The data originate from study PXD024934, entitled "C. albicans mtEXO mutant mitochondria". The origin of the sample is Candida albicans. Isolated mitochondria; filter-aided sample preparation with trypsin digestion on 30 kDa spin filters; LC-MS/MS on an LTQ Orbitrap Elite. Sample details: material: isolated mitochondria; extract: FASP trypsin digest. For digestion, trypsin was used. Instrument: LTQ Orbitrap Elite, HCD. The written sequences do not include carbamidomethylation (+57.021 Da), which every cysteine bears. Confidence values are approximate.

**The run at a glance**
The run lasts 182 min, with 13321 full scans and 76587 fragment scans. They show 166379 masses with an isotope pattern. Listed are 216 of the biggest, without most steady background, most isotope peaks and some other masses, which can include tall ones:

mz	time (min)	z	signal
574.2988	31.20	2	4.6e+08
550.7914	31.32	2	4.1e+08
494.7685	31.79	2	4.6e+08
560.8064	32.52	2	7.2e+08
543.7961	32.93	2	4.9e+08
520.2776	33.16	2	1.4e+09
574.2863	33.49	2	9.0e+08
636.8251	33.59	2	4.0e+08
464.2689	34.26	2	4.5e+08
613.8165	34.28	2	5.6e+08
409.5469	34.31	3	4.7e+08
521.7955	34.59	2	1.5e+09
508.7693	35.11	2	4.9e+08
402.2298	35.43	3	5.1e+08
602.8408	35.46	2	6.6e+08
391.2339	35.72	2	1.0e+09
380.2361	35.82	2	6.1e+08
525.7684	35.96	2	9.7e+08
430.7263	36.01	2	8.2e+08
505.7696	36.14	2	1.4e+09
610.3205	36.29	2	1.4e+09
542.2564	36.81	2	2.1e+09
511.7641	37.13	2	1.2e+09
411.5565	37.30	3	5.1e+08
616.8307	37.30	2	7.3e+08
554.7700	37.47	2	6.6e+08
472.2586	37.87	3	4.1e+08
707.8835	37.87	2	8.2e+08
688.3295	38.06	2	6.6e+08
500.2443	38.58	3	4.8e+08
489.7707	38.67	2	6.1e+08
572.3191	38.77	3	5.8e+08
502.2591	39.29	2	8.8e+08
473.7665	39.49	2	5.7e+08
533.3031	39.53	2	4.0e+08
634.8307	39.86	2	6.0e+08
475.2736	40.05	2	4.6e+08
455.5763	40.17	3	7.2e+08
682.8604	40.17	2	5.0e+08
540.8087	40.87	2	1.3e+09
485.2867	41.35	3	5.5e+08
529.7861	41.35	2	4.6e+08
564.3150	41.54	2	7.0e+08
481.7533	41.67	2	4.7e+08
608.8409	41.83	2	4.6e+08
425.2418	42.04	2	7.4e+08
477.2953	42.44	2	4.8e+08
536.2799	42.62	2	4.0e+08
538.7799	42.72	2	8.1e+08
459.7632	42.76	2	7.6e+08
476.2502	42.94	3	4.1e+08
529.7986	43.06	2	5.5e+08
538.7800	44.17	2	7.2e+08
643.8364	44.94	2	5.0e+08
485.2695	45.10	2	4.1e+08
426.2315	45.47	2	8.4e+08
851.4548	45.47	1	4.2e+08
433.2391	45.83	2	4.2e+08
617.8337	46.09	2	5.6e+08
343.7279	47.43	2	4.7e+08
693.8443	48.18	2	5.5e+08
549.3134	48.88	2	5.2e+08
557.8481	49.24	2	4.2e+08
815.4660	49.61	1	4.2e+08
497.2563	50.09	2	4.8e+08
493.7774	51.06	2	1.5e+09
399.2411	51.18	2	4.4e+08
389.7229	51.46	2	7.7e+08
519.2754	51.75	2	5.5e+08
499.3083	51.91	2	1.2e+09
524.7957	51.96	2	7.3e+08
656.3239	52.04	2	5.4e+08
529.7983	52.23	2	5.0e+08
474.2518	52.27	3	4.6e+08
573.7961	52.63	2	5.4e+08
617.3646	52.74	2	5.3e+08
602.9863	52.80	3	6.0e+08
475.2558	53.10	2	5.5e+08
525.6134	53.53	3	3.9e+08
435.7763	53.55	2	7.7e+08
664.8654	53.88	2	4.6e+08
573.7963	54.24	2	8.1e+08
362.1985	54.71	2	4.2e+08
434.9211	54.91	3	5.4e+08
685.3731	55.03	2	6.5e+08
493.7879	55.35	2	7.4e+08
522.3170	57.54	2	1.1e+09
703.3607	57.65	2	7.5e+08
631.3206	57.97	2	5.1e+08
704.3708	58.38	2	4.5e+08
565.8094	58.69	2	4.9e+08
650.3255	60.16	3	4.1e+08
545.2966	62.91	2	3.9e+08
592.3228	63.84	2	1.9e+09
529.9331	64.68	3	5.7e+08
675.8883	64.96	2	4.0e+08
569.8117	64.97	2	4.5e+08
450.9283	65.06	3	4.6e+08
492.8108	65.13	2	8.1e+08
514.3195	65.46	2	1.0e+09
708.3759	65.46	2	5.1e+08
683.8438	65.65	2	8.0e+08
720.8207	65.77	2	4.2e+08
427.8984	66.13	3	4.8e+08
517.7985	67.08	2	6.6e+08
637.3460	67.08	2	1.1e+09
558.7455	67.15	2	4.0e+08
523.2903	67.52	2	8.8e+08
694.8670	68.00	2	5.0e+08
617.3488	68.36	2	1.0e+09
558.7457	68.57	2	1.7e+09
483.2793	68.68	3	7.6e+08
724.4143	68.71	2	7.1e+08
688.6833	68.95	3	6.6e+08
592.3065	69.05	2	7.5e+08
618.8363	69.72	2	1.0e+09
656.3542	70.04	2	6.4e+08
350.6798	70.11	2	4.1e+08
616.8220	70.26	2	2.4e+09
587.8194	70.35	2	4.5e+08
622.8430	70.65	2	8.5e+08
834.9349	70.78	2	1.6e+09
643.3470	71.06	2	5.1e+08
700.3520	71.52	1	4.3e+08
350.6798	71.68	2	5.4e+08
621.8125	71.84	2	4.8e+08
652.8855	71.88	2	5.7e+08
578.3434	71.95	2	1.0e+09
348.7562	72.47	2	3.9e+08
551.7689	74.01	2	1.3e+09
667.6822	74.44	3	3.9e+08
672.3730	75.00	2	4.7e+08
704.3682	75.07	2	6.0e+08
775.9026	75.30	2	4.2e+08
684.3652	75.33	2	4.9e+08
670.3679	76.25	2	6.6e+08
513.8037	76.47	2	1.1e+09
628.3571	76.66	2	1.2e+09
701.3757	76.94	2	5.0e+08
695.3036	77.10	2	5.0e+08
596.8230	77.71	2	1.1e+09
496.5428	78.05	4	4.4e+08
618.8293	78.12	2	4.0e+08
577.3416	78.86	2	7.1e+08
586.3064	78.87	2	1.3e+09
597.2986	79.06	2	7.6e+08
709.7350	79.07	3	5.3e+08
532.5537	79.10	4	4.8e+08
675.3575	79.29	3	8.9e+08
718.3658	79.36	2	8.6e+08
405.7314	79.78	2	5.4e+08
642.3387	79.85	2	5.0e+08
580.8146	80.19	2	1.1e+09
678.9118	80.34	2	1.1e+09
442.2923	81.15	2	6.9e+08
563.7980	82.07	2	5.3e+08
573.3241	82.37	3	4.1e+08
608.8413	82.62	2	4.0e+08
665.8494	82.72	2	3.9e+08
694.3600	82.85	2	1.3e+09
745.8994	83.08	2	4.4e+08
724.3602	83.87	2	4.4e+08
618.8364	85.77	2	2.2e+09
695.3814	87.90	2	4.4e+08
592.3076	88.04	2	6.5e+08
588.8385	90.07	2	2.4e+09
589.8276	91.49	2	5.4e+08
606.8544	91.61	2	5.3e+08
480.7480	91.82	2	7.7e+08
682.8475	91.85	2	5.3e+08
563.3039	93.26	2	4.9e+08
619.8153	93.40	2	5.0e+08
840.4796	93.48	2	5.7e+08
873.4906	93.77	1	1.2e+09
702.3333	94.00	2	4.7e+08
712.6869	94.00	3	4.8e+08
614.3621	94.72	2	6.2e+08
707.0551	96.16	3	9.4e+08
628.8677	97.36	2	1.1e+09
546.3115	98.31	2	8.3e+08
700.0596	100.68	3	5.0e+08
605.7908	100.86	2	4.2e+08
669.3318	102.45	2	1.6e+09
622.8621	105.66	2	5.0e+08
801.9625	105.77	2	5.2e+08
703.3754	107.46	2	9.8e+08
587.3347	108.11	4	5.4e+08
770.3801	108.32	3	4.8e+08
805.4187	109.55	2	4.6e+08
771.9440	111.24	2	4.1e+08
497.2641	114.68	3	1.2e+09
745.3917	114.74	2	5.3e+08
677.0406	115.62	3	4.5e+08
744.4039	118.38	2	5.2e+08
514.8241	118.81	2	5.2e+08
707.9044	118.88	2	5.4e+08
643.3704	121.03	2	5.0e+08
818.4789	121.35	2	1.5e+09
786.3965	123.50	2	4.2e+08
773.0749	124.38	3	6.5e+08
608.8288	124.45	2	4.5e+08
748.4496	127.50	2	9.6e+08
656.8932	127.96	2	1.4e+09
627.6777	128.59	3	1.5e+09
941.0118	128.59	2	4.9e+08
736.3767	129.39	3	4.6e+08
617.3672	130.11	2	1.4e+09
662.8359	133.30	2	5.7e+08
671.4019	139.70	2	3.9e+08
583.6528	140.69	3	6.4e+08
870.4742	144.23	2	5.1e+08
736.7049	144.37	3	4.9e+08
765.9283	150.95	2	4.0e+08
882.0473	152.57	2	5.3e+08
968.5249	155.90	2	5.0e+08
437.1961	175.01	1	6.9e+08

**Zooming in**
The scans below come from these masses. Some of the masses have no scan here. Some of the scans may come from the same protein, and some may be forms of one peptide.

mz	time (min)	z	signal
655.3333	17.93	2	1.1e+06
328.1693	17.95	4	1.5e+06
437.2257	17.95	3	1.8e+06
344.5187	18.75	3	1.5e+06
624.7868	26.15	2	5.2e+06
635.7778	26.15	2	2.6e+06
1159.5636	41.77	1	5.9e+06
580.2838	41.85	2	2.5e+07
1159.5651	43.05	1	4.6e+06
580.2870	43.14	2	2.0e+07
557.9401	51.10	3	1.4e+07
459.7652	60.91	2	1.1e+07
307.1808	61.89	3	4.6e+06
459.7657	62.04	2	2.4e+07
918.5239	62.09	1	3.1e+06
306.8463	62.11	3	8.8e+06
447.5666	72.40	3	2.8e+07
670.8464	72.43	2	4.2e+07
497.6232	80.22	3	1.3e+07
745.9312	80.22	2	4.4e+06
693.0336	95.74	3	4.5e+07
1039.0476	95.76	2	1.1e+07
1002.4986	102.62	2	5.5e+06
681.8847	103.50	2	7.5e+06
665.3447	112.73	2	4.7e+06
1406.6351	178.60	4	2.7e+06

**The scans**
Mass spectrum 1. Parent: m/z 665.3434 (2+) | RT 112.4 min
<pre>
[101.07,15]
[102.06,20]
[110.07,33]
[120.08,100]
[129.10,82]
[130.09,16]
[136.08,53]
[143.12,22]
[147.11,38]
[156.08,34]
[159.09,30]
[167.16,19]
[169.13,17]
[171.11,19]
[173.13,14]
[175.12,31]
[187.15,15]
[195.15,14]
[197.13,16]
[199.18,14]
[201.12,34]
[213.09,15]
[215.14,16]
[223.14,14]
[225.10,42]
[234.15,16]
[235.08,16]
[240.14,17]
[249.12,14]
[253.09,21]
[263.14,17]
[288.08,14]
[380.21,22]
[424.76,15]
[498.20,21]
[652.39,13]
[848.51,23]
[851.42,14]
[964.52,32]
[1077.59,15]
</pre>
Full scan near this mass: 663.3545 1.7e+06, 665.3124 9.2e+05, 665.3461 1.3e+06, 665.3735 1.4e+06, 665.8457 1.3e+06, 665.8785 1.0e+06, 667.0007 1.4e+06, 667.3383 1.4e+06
Match: unidentified

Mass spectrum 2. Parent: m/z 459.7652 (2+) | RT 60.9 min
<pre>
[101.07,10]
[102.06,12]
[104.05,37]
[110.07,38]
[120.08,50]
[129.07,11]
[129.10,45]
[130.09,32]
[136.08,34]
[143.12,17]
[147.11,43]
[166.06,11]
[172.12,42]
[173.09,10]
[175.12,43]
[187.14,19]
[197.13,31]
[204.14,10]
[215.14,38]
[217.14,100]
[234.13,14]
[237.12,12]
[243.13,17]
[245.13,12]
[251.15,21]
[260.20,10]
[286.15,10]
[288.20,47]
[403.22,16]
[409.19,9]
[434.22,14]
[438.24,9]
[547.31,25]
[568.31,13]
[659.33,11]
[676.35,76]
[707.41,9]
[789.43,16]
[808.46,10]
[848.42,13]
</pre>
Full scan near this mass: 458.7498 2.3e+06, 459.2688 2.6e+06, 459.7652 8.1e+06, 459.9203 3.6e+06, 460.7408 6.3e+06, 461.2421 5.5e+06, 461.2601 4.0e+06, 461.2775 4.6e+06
Match: LHNFFIK, firm
From: Mitochondrial 54S ribosomal protein YmL25 (CAALFM_CR10830CA, A0A1D8PUC5)
Identified fragments: 110.07 [immonium H], 120.08 [immonium F], 129.10 [y(1)-H2O], 130.09 [y(1)-NH3], 147.11 [y(1)], 251.15 [b(2)], 260.20 [y(2)], 403.22 [y(6)++], 409.19 [int. NFF], 659.33 [b(5)]
Probable co-eluting peptide: MIEIMQR, 2+, precursor 460.74. Ions: 175.12 [y(1)], 245.13 [b(2)], 434.22 [y(3)], 547.31 [y(4)], 676.35 [y(5)], 789.43 [y(6)]

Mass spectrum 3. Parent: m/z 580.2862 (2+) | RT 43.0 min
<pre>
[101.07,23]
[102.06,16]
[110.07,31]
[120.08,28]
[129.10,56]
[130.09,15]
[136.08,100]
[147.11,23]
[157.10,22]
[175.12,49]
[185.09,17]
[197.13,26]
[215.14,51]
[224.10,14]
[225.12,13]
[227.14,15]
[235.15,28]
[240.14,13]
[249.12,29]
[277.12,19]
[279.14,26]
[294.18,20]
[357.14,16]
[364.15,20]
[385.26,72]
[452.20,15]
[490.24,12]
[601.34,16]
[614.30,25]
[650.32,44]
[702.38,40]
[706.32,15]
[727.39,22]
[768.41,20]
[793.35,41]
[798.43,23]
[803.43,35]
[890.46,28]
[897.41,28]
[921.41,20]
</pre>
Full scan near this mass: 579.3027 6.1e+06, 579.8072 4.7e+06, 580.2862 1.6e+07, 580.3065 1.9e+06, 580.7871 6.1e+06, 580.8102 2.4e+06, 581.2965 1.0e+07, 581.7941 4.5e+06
Match: DGPSTTTDPLR, firm
From: Mitochondrial 54S ribosomal protein YmL25 (CAALFM_CR10830CA, A0A1D8PUC5)
Identified fragments: 175.12 [y(1)], 357.14 [b(4)], 385.26 [y(3)], 601.34 [y(5)], 702.38 [y(6)], 803.43 [y(7)], 890.46 [y(8)]

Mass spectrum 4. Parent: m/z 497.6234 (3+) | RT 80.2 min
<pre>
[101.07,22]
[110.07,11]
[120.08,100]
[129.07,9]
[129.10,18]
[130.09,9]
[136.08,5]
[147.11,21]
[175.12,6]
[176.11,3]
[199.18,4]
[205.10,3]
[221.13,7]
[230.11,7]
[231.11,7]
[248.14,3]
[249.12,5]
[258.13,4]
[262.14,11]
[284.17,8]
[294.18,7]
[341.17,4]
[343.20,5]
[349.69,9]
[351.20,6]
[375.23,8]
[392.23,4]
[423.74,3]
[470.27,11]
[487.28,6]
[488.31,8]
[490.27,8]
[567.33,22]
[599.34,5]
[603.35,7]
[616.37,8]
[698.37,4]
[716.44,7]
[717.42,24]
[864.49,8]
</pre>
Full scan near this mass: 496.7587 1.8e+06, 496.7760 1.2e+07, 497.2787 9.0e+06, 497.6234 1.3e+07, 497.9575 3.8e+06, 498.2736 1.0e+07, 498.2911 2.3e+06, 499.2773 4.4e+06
Match: KFGIHDLLPPTPR, good
From: Mitochondrial 54S ribosomal protein YmL25 (CAALFM_CR10830CA, A0A1D8PUC5)
Identified fragments: 110.07 [immonium H], 120.08 [immonium F], 175.12 [y(1)], 205.10 [int. FG], 284.17 [y(5)++], 341.17 [b(6)-NH3++], 349.69 [b(6)++], 470.27 [y(4)], 567.33 [y(5)], 599.34 [y(11)-H2O++], 698.37 [b(6)]
Probable co-eluting peptide: GAFTQLLDK, 2+, precursor 496.78. Ions: 129.07 [b(2)], 147.11 [y(1)], 262.14 [y(2)], 375.23 [y(3)], 488.31 [y(4)], 616.37 [y(5)], 717.42 [y(6)], 864.49 [y(7)]

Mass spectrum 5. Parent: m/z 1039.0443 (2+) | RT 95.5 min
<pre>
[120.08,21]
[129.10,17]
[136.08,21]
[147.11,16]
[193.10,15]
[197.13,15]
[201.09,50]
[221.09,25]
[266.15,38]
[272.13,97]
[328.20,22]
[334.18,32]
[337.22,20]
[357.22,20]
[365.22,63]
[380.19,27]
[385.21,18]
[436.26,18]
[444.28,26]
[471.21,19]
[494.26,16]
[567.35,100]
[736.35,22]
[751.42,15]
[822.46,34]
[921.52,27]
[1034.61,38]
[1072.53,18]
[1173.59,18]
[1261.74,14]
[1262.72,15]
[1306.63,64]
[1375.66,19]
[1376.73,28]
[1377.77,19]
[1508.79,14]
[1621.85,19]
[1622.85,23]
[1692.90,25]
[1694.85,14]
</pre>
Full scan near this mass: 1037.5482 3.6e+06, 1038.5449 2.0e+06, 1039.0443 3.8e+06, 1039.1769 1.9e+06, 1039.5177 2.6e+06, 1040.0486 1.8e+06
Match: AEAIANMDNIIVATRPSYK, firm
From: Mitochondrial 54S ribosomal protein YmL25 (CAALFM_CR10830CA, A0A1D8PUC5)
Identified fragments: 129.10 [y(1)-H2O], 136.08 [immonium Y], 147.11 [y(1)], 201.09 [b(2)], 272.13 [b(3)], 357.22 [a(4)], 385.21 [b(4)], 494.26 [y(4)], 751.42 [y(6)], 822.46 [y(7)], 921.52 [y(8)], 1034.61 [y(9)], 1261.74 [y(11)], 1621.85 [y(14)], 1622.85 [y(14) iso1], 1692.90 [y(15)]

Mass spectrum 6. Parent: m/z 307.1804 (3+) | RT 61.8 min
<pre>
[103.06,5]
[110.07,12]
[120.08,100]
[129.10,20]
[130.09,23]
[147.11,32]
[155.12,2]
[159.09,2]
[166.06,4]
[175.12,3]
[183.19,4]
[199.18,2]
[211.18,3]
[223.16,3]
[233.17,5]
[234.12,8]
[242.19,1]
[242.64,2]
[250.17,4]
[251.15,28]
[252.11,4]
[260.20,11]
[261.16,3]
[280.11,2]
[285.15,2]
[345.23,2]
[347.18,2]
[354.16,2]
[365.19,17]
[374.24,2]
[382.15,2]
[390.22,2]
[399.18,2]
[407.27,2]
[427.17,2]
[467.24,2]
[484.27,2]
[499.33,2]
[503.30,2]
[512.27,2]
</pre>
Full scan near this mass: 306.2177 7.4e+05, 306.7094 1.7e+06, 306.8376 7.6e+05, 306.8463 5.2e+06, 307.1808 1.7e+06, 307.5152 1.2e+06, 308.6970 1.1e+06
Match: LHNFFIK isolated at M+1, firm
From: Mitochondrial 54S ribosomal protein YmL25 (CAALFM_CR10830CA, A0A1D8PUC5)
Identified fragments: 110.07 [immonium H], 120.08 [immonium F], 129.10 [y(1)-H2O], 130.09 [y(1)-NH3], 147.11 [y(1)], 223.16 [a(2)], 242.19 [y(2)-H2O], 251.15 [b(2)], 252.11 [int. HN], 260.20 [y(2)], 347.18 [b(3)-H2O], 365.19 [b(3)], 399.18 [int. HNF], 407.27 [y(3)], 484.27 [a(4)], 512.27 [b(4)]

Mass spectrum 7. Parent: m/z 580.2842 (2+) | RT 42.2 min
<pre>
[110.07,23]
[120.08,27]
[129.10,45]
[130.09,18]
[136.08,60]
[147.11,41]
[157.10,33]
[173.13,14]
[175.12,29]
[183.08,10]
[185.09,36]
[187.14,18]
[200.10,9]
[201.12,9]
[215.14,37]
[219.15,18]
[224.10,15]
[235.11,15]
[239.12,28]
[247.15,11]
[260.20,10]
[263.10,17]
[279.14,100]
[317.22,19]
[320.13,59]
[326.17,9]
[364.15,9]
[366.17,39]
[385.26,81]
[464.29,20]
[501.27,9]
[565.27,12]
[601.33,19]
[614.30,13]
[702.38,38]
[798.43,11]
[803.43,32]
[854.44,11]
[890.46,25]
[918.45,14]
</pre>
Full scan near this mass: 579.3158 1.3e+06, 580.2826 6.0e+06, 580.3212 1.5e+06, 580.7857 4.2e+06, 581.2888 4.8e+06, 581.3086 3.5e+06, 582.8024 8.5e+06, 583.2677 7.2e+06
Same precursor as scan 3. The peaks in common include that scan's y(1), y(3), y(5), y(6), y(7) and y(8).
Match: DGPSTTTDPLR, firm
From: Mitochondrial 54S ribosomal protein YmL25 (CAALFM_CR10830CA, A0A1D8PUC5)
Identified fragments: 175.12 [y(1)], 326.17 [int. DPL], 385.26 [y(3)], 601.33 [y(5)], 702.38 [y(6)], 803.43 [y(7)], 890.46 [y(8)]

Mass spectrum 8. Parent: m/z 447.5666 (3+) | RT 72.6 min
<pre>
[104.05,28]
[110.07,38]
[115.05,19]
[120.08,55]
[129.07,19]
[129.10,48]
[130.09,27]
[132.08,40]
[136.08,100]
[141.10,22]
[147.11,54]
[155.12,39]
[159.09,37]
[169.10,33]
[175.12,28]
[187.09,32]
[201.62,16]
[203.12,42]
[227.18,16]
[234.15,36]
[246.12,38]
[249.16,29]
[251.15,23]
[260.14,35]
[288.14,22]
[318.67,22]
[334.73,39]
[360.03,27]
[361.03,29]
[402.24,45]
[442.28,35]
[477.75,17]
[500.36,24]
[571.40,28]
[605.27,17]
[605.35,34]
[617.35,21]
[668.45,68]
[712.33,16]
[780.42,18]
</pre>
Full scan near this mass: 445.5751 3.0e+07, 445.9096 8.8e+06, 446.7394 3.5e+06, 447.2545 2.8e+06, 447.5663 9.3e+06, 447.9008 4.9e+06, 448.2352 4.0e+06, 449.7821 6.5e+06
Match: SWLHGMINPASK, good
From: Mitochondrial 54S ribosomal protein YmL25 (CAALFM_CR10830CA, A0A1D8PUC5)
Identified fragments: 104.05 [immonium M], 110.07 [immonium H], 129.10 [y(1)-H2O], 130.09 [y(1)-NH3], 147.11 [y(1)], 159.09 [immonium W], 201.62 [y(4)++], 234.15 [y(2)], 246.12 [a(2)], 402.24 [y(4)], 477.75 [y(9)++], 712.33 [b(6)]

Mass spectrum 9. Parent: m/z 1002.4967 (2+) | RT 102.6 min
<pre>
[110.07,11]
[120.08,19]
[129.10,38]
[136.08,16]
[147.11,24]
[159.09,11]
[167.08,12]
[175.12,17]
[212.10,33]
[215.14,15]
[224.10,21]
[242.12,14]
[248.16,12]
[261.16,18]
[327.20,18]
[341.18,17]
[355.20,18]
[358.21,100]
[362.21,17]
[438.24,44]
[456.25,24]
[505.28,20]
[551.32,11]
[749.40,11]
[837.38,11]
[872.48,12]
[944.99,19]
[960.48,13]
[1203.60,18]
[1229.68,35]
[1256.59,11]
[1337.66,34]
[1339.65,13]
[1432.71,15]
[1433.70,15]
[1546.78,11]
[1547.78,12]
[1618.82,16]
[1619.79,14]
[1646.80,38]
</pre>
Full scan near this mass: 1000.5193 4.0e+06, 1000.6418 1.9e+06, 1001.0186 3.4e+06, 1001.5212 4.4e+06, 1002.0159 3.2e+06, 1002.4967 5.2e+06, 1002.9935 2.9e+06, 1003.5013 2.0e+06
Match: DGPSTTTDPLRNPFFPNK, good
From: Mitochondrial 54S ribosomal protein YmL25 (CAALFM_CR10830CA, A0A1D8PUC5)
Identified fragments: 120.08 [immonium F], 129.10 [y(1)-H2O], 147.11 [y(1)], 242.12 [a(3)], 261.16 [y(2)], 341.18 [y(3)-NH3], 358.21 [y(3)], 505.28 [y(4)], 749.40 [y(6)], 944.99 [y(17)++], 1229.68 [y(10)], 1646.80 [b(15)]

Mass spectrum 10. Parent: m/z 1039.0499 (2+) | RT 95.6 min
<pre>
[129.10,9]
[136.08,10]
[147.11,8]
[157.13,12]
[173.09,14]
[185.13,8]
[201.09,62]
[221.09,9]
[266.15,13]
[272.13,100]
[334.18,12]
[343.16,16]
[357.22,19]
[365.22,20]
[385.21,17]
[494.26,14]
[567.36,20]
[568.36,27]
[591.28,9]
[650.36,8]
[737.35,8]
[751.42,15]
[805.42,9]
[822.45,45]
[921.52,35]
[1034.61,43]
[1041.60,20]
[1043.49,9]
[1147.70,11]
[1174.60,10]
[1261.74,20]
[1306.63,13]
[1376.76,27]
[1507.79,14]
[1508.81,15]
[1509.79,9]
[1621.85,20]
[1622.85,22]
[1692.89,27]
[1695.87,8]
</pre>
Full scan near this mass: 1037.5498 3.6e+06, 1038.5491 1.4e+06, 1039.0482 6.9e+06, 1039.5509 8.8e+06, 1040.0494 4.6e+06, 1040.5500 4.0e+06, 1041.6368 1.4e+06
Same precursor as scan 5 and at about the same time. Recurring here: scan 5's y(4), y(6), y(7), y(8), y(9), y(11), y(14) and y(15).
Match: AEAIANMDNIIVATRPSYK, firm
From: Mitochondrial 54S ribosomal protein YmL25 (CAALFM_CR10830CA, A0A1D8PUC5)
Identified fragments: 129.10 [y(1)-H2O], 136.08 [immonium Y], 147.11 [y(1)], 157.13 [int. AI-CO], 173.09 [a(2)], 185.13 [int. AI], 201.09 [b(2)], 272.13 [b(3)], 343.16 [int. DNI], 357.22 [a(4)], 385.21 [b(4)], 494.26 [y(4)], 650.36 [y(5)], 751.42 [y(6)], 822.45 [y(7)], 921.52 [y(8)], 1034.61 [y(9)], 1043.49 [b(10)], 1147.70 [y(10)], 1261.74 [y(11)], 1376.76 [y(12)], 1507.79 [y(13)], 1621.85 [y(14)], 1622.85 [y(14) iso1], 1692.89 [y(15)]

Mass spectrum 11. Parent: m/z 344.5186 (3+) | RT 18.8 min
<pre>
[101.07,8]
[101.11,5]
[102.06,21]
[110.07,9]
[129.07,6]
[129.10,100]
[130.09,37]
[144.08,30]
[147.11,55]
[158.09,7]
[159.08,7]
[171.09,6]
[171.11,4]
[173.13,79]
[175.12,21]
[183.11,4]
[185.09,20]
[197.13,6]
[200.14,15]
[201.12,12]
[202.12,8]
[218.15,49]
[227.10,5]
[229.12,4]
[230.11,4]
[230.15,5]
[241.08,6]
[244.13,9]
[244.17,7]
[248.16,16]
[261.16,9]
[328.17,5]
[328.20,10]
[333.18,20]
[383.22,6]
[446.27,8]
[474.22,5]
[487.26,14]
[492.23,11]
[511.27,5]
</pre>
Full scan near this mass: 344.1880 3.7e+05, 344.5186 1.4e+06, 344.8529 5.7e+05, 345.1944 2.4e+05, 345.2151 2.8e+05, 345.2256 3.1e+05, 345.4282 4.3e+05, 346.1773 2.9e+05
Match: AKQEELDAK, firm
From: Mitochondrial 54S ribosomal protein YmL25 (CAALFM_CR10830CA, A0A1D8PUC5)
Identified fragments: 101.07 [immonium Q], 101.11 [immonium K], 102.06 [immonium E], 129.10 [y(1)-H2O], 130.09 [y(1)-NH3], 147.11 [y(1)], 183.11 [b(2)-NH3], 200.14 [b(2)], 201.12 [y(2)-NH3], 218.15 [y(2)], 328.20 [b(3)], 333.18 [y(3)], 446.27 [y(4)]

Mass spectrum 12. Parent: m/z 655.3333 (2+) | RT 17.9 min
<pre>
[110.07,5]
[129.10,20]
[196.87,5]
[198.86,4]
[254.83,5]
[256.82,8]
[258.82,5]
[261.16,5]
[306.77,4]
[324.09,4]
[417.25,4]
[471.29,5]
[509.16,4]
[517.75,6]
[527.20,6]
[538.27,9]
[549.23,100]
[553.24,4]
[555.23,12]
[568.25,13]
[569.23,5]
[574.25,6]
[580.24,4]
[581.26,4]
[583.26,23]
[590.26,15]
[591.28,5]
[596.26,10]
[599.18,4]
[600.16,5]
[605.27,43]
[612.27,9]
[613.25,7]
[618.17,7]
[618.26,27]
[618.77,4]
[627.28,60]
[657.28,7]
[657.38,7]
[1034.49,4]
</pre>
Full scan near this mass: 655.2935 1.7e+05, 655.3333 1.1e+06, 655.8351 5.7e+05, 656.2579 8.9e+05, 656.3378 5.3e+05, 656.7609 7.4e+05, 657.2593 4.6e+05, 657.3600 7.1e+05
Match: KFHEDKYTNK, good
From: Mitochondrial 54S ribosomal protein YmL25 (CAALFM_CR10830CA, A0A1D8PUC5)
Identified fragments: 110.07 [immonium H], 129.10 [y(1)-H2O], 261.16 [y(2)], 517.75 [y(8)++], 591.28 [y(9)++], 1034.49 [y(8)]

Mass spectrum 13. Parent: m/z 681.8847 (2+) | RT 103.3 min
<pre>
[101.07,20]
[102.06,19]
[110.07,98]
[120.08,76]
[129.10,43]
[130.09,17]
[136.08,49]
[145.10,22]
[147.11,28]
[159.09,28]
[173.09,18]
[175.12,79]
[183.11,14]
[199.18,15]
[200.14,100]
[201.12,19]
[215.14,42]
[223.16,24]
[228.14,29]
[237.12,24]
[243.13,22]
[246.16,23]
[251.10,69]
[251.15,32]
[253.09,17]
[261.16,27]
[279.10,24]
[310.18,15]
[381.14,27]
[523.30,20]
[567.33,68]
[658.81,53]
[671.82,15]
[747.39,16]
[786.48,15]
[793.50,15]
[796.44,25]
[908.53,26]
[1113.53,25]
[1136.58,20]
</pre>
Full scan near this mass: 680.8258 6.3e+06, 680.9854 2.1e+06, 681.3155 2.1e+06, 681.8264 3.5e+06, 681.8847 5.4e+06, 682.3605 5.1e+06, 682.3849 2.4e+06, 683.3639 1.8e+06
Match: FGIHDLLPPTPR, good
From: Mitochondrial 54S ribosomal protein YmL25 (CAALFM_CR10830CA, A0A1D8PUC5)
Identified fragments: 110.07 [immonium H], 120.08 [immonium F], 175.12 [y(1)], 523.30 [y(9)++], 567.33 [y(5)], 793.50 [y(7)], 796.44 [b(7)], 908.53 [y(8)]

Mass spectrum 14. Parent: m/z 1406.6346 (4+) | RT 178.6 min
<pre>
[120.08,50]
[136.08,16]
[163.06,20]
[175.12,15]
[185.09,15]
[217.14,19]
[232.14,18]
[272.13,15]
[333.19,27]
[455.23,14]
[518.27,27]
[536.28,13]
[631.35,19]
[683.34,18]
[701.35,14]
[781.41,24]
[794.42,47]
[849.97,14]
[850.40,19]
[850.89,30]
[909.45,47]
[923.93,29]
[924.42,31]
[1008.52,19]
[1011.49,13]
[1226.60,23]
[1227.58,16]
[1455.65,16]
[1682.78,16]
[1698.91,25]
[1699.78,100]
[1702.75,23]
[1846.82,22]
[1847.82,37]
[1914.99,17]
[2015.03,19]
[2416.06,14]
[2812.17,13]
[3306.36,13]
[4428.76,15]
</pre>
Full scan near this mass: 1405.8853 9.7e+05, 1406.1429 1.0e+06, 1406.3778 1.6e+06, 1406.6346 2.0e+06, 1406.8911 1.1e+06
Match: no peptide assigned

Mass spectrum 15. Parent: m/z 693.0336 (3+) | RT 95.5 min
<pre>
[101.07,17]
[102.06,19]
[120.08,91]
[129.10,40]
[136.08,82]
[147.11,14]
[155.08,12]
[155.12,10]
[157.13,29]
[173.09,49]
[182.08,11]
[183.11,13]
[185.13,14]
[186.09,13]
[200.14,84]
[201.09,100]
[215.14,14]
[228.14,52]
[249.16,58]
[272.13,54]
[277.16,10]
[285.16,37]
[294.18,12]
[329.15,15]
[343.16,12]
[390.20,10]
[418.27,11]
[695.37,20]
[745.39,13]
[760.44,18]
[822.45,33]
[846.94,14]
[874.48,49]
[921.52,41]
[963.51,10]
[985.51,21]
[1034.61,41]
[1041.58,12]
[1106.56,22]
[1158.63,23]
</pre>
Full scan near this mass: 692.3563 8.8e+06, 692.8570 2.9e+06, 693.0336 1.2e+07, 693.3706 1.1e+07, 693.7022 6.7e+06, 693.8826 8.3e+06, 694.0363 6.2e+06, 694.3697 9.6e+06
The same neutral mass as scan 5, at another charge and at about the same time. The peaks in common include that scan's b(2), b(3), y(1), y(7), y(8) and y(9).
Match: AEAIANMDNIIVATRPSYK, good
From: Mitochondrial 54S ribosomal protein YmL25 (CAALFM_CR10830CA, A0A1D8PUC5)
Identified fragments: 102.06 [immonium E], 129.10 [y(1)-H2O], 136.08 [immonium Y], 147.11 [y(1)], 173.09 [a(2)], 201.09 [b(2)], 272.13 [b(3)], 343.16 [int. DNI], 822.45 [y(7)], 846.94 [y(15)++], 921.52 [y(8)], 1034.61 [y(9)]

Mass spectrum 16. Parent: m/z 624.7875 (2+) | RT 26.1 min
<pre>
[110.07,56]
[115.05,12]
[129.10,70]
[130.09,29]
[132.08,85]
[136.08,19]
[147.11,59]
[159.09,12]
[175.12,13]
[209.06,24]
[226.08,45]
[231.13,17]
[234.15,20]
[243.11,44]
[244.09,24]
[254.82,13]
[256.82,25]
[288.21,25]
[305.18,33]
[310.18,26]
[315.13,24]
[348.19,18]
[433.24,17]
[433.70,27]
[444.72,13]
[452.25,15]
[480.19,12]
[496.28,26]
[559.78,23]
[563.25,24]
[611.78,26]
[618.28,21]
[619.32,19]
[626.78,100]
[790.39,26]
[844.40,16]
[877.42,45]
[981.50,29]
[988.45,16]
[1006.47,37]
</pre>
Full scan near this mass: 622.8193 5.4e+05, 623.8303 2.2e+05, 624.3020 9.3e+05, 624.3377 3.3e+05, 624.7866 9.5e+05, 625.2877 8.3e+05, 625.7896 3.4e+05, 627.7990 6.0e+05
Match: NQESGNWQSAK, firm
From: Mitochondrial 54S ribosomal protein YmL25 (CAALFM_CR10830CA, A0A1D8PUC5)
Identified fragments: 129.10 [y(1)-H2O], 130.09 [y(1)-NH3], 147.11 [y(1)], 159.09 [immonium W], 226.08 [b(2)-NH3], 243.11 [b(2)], 305.18 [y(3)], 433.24 [y(4)], 619.32 [y(5)], 790.39 [y(7)], 877.42 [y(8)], 988.45 [y(9)-H2O], 1006.47 [y(9)]

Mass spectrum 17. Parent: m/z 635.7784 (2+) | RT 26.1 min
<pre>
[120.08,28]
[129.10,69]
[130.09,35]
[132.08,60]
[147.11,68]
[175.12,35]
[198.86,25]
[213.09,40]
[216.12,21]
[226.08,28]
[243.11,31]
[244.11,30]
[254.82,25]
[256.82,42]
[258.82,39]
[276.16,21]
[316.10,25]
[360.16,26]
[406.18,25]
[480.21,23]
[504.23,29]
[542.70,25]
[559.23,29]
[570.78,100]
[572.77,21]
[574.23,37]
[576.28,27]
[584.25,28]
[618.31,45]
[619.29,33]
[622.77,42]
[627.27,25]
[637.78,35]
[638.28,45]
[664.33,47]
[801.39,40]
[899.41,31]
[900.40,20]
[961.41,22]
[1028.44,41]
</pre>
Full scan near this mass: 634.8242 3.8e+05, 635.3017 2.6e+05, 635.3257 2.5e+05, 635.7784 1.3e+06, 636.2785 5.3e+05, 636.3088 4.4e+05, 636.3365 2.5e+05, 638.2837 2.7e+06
Match: NQESGNWQSAK with a sodium ion in place of a proton (+21.982 Da); the site is not settled, tentative
From: Mitochondrial 54S ribosomal protein YmL25 (CAALFM_CR10830CA, A0A1D8PUC5), if the peptide is right
Identified fragments: 129.10 [y(1)-H2O], 130.09 [y(1)-NH3], 147.11 [y(1)], 226.08 [b(2)-NH3], 243.11 [b(2)], 627.27 [parent-NH3++], 1028.44 [y(9)]

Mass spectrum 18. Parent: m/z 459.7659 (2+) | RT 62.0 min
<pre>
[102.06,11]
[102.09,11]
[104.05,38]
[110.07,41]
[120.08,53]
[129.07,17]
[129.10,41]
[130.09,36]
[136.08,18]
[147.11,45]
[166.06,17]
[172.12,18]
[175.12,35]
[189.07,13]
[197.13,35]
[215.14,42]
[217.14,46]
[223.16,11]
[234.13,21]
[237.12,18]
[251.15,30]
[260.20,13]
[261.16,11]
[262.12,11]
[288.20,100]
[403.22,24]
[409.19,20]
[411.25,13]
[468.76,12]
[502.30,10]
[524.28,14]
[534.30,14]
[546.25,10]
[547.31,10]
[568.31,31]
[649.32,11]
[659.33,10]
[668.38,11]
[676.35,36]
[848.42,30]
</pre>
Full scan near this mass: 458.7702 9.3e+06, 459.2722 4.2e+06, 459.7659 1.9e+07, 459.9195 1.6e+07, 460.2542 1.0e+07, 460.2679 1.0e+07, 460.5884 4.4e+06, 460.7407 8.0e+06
Same precursor as scan 2. Shared peaks include that scan's b(2), b(5), y(1), y(2) and y(6)++.
Match: LHNFFIK, firm
From: Mitochondrial 54S ribosomal protein YmL25 (CAALFM_CR10830CA, A0A1D8PUC5)
Identified fragments: 110.07 [immonium H], 120.08 [immonium F], 129.10 [y(1)-H2O], 130.09 [y(1)-NH3], 147.11 [y(1)], 223.16 [a(2)], 251.15 [b(2)], 260.20 [y(2)], 403.22 [y(6)++], 409.19 [int. NFF], 546.25 [int. HNFF], 659.33 [b(5)], 668.38 [y(5)]

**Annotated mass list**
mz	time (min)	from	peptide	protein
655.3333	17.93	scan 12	KFHEDKYTNK	Mitochondrial 54S ribosomal protein YmL25 (A0A1D8PUC5)
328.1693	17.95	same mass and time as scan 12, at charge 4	KFHEDKYTNK	Mitochondrial 54S ribosomal protein YmL25 (A0A1D8PUC5)
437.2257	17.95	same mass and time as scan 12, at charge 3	KFHEDKYTNK	Mitochondrial 54S ribosomal protein YmL25 (A0A1D8PUC5)
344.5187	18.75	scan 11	AKQEELDAK	Mitochondrial 54S ribosomal protein YmL25 (A0A1D8PUC5)
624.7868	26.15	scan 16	NQESGNWQSAK	Mitochondrial 54S ribosomal protein YmL25 (A0A1D8PUC5)
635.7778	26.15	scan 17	NQESGNWQSAK + a sodium ion in place of a proton (+21.982 Da) (site open) (only a guess)	Mitochondrial 54S ribosomal protein YmL25 (A0A1D8PUC5), if the peptide is right
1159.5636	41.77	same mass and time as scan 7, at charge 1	DGPSTTTDPLR	Mitochondrial 54S ribosomal protein YmL25 (A0A1D8PUC5)
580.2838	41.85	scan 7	DGPSTTTDPLR	Mitochondrial 54S ribosomal protein YmL25 (A0A1D8PUC5)
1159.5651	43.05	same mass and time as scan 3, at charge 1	DGPSTTTDPLR	Mitochondrial 54S ribosomal protein YmL25 (A0A1D8PUC5)
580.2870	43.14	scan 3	DGPSTTTDPLR	Mitochondrial 54S ribosomal protein YmL25 (A0A1D8PUC5)
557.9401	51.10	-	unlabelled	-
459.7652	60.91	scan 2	LHNFFIK	Mitochondrial 54S ribosomal protein YmL25 (A0A1D8PUC5)
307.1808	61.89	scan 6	LHNFFIK isolated at M+1	Mitochondrial 54S ribosomal protein YmL25 (A0A1D8PUC5)
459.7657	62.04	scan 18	LHNFFIK	Mitochondrial 54S ribosomal protein YmL25 (A0A1D8PUC5)
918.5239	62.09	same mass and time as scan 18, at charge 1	LHNFFIK	Mitochondrial 54S ribosomal protein YmL25 (A0A1D8PUC5)
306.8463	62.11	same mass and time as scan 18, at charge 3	LHNFFIK	Mitochondrial 54S ribosomal protein YmL25 (A0A1D8PUC5)
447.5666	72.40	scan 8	SWLHGMINPASK	Mitochondrial 54S ribosomal protein YmL25 (A0A1D8PUC5)
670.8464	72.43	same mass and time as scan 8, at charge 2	SWLHGMINPASK	Mitochondrial 54S ribosomal protein YmL25 (A0A1D8PUC5)
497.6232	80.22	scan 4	KFGIHDLLPPTPR	Mitochondrial 54S ribosomal protein YmL25 (A0A1D8PUC5)
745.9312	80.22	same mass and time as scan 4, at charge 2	KFGIHDLLPPTPR	Mitochondrial 54S ribosomal protein YmL25 (A0A1D8PUC5)
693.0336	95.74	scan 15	AEAIANMDNIIVATRPSYK	Mitochondrial 54S ribosomal protein YmL25 (A0A1D8PUC5)
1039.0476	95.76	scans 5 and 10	AEAIANMDNIIVATRPSYK	Mitochondrial 54S ribosomal protein YmL25 (A0A1D8PUC5)
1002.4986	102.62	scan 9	DGPSTTTDPLRNPFFPNK	Mitochondrial 54S ribosomal protein YmL25 (A0A1D8PUC5)
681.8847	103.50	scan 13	FGIHDLLPPTPR	Mitochondrial 54S ribosomal protein YmL25 (A0A1D8PUC5)
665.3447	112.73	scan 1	unlabelled	-
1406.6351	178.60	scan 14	unlabelled	-

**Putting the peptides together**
- Scans 2, 3, 4, 5, 6, 7, 8, 9, 10, 11, 12, 13, 15, 16 and 18: 10 peptides of Mitochondrial 54S ribosomal protein YmL25 (CAALFM_CR10830CA, A0A1D8PUC5). These scans cover residues 18-24, 35-63, 78-121 and 126-144 of its 158 residues. Scan 17 may belong here too.